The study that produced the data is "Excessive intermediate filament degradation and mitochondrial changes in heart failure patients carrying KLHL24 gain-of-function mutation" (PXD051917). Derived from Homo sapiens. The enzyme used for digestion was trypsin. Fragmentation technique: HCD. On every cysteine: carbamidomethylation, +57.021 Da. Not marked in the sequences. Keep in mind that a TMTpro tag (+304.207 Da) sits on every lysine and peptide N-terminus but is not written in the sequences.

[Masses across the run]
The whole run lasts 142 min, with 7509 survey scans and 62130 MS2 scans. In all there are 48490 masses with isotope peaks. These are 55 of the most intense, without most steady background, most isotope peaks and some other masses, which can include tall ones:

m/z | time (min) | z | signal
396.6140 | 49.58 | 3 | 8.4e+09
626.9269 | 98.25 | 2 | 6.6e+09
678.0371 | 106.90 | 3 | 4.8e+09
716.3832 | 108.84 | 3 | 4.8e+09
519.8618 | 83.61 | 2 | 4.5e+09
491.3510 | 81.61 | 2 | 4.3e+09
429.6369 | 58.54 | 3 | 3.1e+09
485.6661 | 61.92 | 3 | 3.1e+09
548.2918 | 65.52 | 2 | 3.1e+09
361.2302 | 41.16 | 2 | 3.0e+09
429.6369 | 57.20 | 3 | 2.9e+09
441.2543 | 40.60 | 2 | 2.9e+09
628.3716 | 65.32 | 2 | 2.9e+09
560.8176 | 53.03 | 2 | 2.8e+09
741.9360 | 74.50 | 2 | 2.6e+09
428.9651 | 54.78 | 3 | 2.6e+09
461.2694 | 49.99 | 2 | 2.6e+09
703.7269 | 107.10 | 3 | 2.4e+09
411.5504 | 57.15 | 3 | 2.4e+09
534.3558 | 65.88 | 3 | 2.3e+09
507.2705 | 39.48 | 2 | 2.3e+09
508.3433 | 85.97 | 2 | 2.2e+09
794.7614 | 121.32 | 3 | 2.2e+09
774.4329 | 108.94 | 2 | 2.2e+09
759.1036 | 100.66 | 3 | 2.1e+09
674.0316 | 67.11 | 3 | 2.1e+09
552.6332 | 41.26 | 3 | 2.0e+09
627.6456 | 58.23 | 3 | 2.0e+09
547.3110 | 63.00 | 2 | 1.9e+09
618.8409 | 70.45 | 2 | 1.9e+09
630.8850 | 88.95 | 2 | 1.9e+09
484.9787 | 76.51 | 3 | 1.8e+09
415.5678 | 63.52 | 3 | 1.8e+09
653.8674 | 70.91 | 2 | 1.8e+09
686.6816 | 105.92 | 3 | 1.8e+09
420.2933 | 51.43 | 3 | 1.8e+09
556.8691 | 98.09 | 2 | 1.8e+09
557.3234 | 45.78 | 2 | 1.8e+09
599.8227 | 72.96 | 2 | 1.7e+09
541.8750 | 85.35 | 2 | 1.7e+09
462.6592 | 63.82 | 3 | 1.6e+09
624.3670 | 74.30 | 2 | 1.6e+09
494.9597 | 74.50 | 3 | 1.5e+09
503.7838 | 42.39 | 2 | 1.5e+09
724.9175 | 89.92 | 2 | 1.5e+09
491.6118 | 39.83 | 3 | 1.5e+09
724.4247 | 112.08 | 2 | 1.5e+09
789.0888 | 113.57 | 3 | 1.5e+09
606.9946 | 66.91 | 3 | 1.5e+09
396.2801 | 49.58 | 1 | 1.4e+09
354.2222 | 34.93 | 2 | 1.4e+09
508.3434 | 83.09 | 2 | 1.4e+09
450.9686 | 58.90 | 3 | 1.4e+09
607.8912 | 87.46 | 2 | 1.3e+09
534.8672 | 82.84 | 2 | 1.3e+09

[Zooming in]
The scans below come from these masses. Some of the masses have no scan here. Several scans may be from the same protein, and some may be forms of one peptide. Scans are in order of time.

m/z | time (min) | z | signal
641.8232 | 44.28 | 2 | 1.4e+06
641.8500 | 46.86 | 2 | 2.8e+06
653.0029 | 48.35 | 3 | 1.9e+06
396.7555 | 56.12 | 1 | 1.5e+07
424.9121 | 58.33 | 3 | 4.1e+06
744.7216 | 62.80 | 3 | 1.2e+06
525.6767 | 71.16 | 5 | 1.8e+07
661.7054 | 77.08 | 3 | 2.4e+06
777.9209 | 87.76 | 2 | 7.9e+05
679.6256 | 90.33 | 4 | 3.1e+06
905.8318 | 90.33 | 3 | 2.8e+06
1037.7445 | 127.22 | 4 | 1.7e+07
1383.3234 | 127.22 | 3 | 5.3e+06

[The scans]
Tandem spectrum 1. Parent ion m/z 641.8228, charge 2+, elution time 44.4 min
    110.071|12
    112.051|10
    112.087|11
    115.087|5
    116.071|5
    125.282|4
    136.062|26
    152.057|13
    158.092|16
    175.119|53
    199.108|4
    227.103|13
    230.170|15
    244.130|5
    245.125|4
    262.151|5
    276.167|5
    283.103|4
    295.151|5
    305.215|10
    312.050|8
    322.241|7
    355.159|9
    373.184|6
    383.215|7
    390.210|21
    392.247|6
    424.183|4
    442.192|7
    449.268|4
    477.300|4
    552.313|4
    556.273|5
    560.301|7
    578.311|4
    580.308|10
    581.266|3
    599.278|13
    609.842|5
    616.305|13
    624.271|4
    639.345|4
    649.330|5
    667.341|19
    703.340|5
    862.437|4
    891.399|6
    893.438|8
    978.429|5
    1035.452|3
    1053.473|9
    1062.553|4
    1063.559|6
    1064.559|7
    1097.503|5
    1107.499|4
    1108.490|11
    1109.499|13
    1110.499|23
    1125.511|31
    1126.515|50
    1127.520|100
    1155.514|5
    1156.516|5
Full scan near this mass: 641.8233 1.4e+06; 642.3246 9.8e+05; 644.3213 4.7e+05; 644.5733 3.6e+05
Assigned peaks:
- immonium R-NH3, 112.087
- y1-NH3, 158.092
- y1, 175.119
- y2-NH3, 245.125
- y2, 262.151
- cleaved tag, 305.215
- PEQ internal, 355.159
- y3-NH3, 373.184
- y3, 390.210
- b1, 392.247
- SPEQ internal, 442.192
- b2, 449.268
- a3, 552.313
- b3, 580.308
- y5-NH3, 599.278
- y5, 616.305
- a4, 639.345
- b4-H2O, 649.330
- b4, 667.341
- y6, 703.340
- y8, 891.399
- b6, 893.438
Candidate: SGMSPEQSR (high)

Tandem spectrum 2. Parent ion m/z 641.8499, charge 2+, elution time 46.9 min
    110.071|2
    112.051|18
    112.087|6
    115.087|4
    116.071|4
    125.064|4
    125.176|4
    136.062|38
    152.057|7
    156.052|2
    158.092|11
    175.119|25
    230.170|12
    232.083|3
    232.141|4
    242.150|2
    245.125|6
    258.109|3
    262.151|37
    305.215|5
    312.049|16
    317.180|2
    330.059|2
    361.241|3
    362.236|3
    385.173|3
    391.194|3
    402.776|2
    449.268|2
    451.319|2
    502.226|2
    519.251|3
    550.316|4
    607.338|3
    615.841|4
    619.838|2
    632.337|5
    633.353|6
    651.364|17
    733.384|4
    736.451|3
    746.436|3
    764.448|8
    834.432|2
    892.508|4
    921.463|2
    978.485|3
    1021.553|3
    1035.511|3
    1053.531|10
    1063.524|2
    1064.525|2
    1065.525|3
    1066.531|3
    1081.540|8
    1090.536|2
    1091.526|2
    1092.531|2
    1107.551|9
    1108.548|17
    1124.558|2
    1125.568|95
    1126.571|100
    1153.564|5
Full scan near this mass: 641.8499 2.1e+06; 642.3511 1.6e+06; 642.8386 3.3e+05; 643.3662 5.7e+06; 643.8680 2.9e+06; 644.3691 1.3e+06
Assigned peaks:
- immonium R-NH3, 112.087
- y1-NH3, 158.092
- y1, 175.119
- y2-NH3, 245.125
- y2, 262.151
- cleaved tag, 305.215
- b1, 362.236
- y3, 391.194
- b2, 449.268
- y4-NH3, 502.226
- y4, 519.251
- b3, 550.316
- y5, 632.337
- b4-H2O, 633.353
- b4, 651.364
- y6, 733.384
- a5, 736.451
- b5-H2O, 746.436
- b5, 764.448
- y7, 834.432
- b6, 892.508
- y8, 921.463
- b7, 1021.553
Candidate: GSTTLQESR (high)

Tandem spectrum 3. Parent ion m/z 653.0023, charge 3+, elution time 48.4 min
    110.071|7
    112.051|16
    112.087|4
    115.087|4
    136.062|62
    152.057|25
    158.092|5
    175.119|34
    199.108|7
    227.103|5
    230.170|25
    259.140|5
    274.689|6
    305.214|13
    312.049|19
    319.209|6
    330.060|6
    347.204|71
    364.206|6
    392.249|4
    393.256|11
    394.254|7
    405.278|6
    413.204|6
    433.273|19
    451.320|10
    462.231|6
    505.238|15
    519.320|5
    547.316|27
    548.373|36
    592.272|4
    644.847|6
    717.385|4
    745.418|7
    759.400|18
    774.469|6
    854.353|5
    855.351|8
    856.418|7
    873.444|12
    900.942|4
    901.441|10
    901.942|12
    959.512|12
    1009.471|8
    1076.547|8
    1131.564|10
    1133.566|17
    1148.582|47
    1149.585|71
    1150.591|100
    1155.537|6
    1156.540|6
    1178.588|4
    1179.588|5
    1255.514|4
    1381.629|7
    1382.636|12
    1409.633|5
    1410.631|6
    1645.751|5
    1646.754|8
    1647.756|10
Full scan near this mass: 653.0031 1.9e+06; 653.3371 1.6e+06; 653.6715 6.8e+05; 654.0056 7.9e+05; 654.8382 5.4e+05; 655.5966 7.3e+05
Assigned peaks:
- immonium R-NH3, 112.087
- y2++, 274.689
- cleaved tag, 305.214
- y1, 451.320
- b6++, 505.238
- y2, 548.373
- b8++, 592.272
- b4-NH3, 717.385
- y4, 774.469
- b6, 1009.471
- a10, 1381.629
- b10, 1409.633
- b10 13C, 1410.631
Candidate: GRSECDSSPEPK (fairly high)

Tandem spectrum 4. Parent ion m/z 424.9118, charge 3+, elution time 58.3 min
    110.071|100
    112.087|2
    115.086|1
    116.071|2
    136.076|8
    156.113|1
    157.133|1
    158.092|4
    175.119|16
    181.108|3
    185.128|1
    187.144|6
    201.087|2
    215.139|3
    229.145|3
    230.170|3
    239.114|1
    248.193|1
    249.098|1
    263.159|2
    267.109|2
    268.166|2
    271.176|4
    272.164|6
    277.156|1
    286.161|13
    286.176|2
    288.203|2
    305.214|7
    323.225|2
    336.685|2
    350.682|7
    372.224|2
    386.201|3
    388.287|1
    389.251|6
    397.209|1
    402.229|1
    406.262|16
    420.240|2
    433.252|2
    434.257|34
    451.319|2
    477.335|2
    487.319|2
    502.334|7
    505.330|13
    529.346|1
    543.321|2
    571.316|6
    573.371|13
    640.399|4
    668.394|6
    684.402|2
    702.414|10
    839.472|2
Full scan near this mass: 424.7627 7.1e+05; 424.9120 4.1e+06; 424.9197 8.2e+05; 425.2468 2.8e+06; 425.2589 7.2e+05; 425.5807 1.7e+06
Assigned peaks:
- immonium H, 110.071
- immonium R-NH3, 112.087
- AL-CO internal, 157.133
- y1-NH3, 158.092
- y1, 175.119
- AL internal, 185.128
- LT-CO internal, 187.144
- EA internal, 201.087
- LT internal, 215.139
- HE-CO internal, 239.114
- HE-H2O internal, 249.098
- HE internal, 267.109
- ALT-H2O internal, 268.166
- y2-NH3, 271.176
- b2-H2O++, 277.156
- b2++, 286.161
- ALT internal, 286.176
- y2, 288.203
- cleaved tag, 305.214
- b3++, 350.682
- y3-NH3, 372.224
- b4++, 386.201
- y3, 389.251
- a1, 406.262
- y7++, 420.240
- b1, 434.257
- y4, 502.334
- a2, 543.321
- b2, 571.316
- y5, 573.371
- y6-H2O, 684.402
- y6, 702.414
- y7, 839.472
Candidate: EHEALTIR (high)

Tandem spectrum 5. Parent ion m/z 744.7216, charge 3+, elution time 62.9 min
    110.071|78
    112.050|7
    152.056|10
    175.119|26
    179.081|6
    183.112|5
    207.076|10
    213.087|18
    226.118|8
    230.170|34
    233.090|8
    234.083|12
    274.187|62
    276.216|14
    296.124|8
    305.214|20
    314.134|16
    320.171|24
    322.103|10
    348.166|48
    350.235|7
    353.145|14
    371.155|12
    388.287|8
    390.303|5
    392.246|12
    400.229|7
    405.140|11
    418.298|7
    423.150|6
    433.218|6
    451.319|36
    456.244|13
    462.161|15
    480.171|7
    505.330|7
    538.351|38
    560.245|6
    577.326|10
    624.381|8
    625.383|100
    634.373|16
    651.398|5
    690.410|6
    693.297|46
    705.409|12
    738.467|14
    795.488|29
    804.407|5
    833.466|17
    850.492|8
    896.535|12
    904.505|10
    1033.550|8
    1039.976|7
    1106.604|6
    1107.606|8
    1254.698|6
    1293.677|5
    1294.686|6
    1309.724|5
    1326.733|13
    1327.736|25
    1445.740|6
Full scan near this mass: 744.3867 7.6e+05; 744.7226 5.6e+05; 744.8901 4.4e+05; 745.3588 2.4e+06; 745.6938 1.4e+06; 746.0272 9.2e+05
Assigned peaks:
- y1, 175.119
- cleaved tag, 305.214
- y3, 400.229
- b3, 577.326
- b4, 690.410
Candidate: QGSITSPQANEQSVTPQR (low)

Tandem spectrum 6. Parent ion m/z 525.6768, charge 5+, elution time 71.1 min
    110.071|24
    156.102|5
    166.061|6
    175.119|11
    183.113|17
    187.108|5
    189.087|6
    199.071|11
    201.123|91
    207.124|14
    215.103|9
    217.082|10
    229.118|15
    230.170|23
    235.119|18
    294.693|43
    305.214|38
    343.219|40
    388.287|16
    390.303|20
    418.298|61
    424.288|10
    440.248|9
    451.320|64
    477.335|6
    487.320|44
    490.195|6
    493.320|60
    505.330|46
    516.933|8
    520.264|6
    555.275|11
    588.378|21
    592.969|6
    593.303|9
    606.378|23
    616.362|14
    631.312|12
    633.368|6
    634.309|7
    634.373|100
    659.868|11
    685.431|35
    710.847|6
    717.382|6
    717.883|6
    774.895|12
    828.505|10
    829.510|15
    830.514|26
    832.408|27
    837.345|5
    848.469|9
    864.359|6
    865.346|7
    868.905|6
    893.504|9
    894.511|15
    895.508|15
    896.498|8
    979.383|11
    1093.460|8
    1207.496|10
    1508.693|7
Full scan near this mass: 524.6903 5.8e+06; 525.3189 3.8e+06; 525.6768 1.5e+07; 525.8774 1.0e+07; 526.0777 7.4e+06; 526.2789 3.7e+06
Assigned peaks:
- immonium H, 110.071
- VD-CO internal, 187.108
- SE-CO internal, 189.087
- SE-H2O internal, 199.071
- EV-CO internal, 201.123
- PH-CO internal, 207.124
- VD internal, 215.103
- SE internal, 217.082
- EV internal, 229.118
- PH internal, 235.119
- y2++, 294.693
- cleaved tag, 305.214
- y3++, 343.219
- a1, 390.303
- b1, 418.298
- y8+++, 440.248
- y1, 451.320
- a2, 477.335
- b2-H2O, 487.320
- b2, 505.330
- y10+++, 516.933
- ERPH internal, 520.264
- y11+++, 555.275
- y2, 588.378
- y12+++, 592.969
- y12+++ 13C, 593.303
- a3, 606.378
- b3-H2O, 616.362
- y13+++, 631.312
- b3, 634.373
- y8++, 659.868
- y3, 685.431
- y9++, 717.382
- y9++ 13C, 717.883
- y10++, 774.895
- y11++, 832.408
- b5, 848.469
Candidate: LSEVDIDDDERPHNPHK (high)

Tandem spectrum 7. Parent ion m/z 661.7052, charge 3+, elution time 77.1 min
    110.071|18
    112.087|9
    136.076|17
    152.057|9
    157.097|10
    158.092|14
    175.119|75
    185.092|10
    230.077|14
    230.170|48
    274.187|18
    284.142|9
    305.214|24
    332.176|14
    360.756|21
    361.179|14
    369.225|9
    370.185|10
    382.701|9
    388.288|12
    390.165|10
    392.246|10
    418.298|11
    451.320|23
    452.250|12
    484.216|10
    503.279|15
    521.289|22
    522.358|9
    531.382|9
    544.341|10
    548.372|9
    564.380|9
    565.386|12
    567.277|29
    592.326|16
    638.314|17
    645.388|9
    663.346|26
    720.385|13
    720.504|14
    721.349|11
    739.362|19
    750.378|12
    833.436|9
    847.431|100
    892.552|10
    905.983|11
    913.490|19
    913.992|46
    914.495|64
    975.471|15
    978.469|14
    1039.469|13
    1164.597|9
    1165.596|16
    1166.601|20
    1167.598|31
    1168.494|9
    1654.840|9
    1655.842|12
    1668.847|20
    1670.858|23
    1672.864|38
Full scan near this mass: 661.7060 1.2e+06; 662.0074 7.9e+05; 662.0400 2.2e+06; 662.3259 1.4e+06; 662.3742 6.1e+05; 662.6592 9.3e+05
Assigned peaks:
- immonium R-NH3, 112.087
- y1-NH3, 158.092
- y1, 175.119
- cleaved tag, 305.214
- y3++, 360.756
- b1, 392.246
- b2-H2O, 503.279
- b2, 521.289
- b3, 592.326
- b4, 720.385
- y3, 720.504
- y5, 892.552
- b6, 978.469
Candidate: SEAQEEIGDLKR (high)

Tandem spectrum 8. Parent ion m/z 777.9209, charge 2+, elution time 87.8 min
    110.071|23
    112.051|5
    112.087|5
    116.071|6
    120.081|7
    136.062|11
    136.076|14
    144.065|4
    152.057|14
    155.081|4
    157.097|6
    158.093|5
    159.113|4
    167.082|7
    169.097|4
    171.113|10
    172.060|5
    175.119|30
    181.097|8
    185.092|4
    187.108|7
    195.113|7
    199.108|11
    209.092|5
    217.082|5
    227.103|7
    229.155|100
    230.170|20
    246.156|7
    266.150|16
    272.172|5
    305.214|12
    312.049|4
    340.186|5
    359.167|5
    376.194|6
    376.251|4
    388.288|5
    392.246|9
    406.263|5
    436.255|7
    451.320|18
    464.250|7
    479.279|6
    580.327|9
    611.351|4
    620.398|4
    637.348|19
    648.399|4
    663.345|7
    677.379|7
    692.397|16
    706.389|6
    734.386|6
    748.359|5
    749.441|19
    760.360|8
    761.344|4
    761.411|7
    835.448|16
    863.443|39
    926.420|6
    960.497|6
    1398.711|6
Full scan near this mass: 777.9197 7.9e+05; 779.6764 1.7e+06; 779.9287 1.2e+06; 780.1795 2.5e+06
Assigned peaks:
- y2, 229.155
- PPA internal, 266.150
- cleaved tag, 305.214
- b1, 392.246
- PPAPT internal, 464.250
- b2, 479.279
- b3, 580.327
- b4, 637.348
- y7, 692.397
- a6, 835.448
- b6, 863.443
- b7, 960.497
Candidate: SSTGPEPPAPTPL (high)

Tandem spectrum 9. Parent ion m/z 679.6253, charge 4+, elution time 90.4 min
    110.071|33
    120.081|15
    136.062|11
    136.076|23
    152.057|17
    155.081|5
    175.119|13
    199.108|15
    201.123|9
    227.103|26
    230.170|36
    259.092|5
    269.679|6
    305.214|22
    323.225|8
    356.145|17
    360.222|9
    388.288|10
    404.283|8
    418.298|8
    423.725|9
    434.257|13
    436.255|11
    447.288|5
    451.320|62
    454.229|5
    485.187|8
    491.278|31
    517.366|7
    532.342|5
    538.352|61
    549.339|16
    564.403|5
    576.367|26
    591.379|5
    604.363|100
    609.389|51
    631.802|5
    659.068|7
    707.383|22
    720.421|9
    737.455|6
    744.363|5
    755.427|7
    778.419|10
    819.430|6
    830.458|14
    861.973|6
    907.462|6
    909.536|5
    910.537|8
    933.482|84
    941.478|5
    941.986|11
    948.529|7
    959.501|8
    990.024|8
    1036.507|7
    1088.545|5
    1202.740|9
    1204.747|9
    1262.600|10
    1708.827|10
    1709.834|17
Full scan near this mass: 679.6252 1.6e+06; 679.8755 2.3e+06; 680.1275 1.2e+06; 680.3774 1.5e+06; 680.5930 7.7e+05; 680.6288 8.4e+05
Assigned peaks:
- PE-CO internal, 199.108
- PE internal, 227.103
- EE internal, 259.092
- y2++, 269.679
- cleaved tag, 305.214
- PEE internal, 356.145
- y4-H2O++, 360.222
- b1, 434.257
- y1, 451.320
- PQLD internal, 454.229
- PEEE internal, 485.187
- b2, 491.278
- y2, 538.352
- a3, 576.367
- y3-H2O, 591.379
- b3, 604.363
- y3, 609.389
- PRPQLD internal, 707.383
- y4-NH3, 720.421
- y4, 737.455
- b12++, 819.430
- b5, 830.458
- b14++, 933.482
- y6-NH3, 948.529
- b6, 959.501
- b15++, 990.024
- b7, 1088.545
Candidate: EGLPEEEAPRPQLDLQASK (high)

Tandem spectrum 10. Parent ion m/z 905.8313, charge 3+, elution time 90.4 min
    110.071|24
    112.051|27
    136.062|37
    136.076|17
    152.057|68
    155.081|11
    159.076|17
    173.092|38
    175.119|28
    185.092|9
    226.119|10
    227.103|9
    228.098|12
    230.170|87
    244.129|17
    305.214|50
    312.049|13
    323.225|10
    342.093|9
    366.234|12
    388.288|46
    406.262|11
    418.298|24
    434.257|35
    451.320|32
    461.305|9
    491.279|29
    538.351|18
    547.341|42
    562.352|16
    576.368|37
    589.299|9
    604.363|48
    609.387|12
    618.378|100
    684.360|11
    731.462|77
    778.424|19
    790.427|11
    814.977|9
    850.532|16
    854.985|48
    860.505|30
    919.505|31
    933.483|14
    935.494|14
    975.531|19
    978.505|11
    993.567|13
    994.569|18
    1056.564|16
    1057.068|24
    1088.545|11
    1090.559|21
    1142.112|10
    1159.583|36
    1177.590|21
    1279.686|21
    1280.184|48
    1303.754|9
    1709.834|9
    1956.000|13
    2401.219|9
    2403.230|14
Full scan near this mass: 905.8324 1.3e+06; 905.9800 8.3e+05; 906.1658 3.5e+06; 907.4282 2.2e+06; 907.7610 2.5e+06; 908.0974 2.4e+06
The same neutral mass as scan 9, in a different charge state and at about the same time. Recurring here: that scan's b1, b2, b3, b7, b14++, y1, y2 and y3.
Assigned peaks:
- cleaved tag, 305.214
- a1, 406.262
- b1, 434.257
- y1, 451.320
- b2, 491.279
- y2, 538.351
- a3, 576.368
- b3, 604.363
- y3, 609.387
- y5, 850.532
- b14++, 933.483
- y16++, 1056.564
- y16++ 13C, 1057.068
- b7, 1088.545
- b8, 1159.583
- y9, 1303.754
Candidate: EGLPEEEAPRPQLDLQASK (high)

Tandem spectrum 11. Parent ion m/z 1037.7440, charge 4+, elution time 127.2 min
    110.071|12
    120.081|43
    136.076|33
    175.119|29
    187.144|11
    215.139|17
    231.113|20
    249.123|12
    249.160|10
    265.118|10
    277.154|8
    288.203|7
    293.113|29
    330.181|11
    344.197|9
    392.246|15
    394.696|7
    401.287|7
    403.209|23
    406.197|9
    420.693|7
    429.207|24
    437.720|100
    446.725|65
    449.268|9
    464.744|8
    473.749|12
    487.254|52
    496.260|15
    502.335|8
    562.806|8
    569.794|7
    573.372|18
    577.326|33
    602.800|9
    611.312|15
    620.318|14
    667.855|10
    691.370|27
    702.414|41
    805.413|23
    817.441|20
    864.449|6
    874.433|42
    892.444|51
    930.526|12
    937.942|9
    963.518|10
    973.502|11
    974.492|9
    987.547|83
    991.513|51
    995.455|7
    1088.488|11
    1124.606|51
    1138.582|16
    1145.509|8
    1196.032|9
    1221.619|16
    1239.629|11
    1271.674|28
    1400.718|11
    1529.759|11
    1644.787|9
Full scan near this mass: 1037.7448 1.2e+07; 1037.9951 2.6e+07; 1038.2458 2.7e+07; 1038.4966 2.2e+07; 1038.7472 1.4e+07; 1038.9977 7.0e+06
Assigned peaks:
- immonium H, 110.071
- immonium F, 120.081
- immonium Y, 136.076
- y1, 175.119
- TL-CO internal, 187.144
- TL internal, 215.139
- FT-H2O internal, 231.113
- FT internal, 249.123
- LY-CO internal, 249.160
- YE-CO internal, 265.118
- LY internal, 277.154
- y2, 288.203
- YE internal, 293.113
- b1, 392.246
- y3, 401.287
- LYE internal, 406.197
- b2, 449.268
- y4, 502.335
- y10++, 562.806
- y5, 573.372
- b3, 577.326
- b4, 691.370
- y6, 702.414
- b5, 805.413
- y7, 817.441
- a6, 864.449
- b6-H2O, 874.433
- b6, 892.444
- y8, 930.526
- y16++, 937.942
- a7, 963.518
- b7-H2O, 973.502
- b7-NH3, 974.492
- y9, 987.547
- b7, 991.513
- y17++, 995.455
- y19++, 1088.488
- y10, 1124.606
- b8, 1138.582
- y20++, 1145.509
- y21++, 1196.032
- b9-H2O, 1221.619
- b9, 1239.629
- y11, 1271.674
- y12, 1400.718
- y13, 1529.759
Candidate: SGQNNSVFTLYELTNGEDTEDEEFHGLDEATLLR (high)

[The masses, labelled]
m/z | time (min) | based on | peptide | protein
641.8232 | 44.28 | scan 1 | SGMSPEQSR | SRRM2
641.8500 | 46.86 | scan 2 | GSTTLQESR | SCN5A
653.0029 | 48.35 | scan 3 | GRSECDSSPEPK | SRRM2
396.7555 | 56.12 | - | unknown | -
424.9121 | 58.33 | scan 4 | EHEALTIR | SCN5A
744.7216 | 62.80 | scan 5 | QGSITSPQANEQSVTPQR (uncertain) | SRRM2, if the peptide is right
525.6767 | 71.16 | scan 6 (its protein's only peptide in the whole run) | LSEVDIDDDERPHNPHK | CWC27 (rests on one peptide)
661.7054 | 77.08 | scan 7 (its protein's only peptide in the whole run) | SEAQEEIGDLKR | SPECC1L (rests on one peptide)
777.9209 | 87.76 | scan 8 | SSTGPEPPAPTPL | SRRM2
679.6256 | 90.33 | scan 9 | EGLPEEEAPRPQLDLQASK | SCN5A
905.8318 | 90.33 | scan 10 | EGLPEEEAPRPQLDLQASK | SCN5A
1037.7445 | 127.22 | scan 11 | SGQNNSVFTLYELTNGEDTEDEEFHGLDEATLLR | VPS25
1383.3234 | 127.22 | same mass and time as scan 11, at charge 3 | SGQNNSVFTLYELTNGEDTEDEEFHGLDEATLLR | VPS25

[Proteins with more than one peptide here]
- Scans 1, 3 and 8: 3 peptides of Serine/arginine repetitive matrix protein 2 (SRRM2, Q9UQ35). These scans cover residues 357-369, 1129-1137 and 1476-1487 of its 2752 residues. Scan 5 may belong here too.
- Scans 2, 4, 9 and 10: 3 peptides of Sodium channel protein type 5 subunit alpha (SCN5A, Q14524). These scans cover residues 35-62 and 444-451 of its 2016 residues.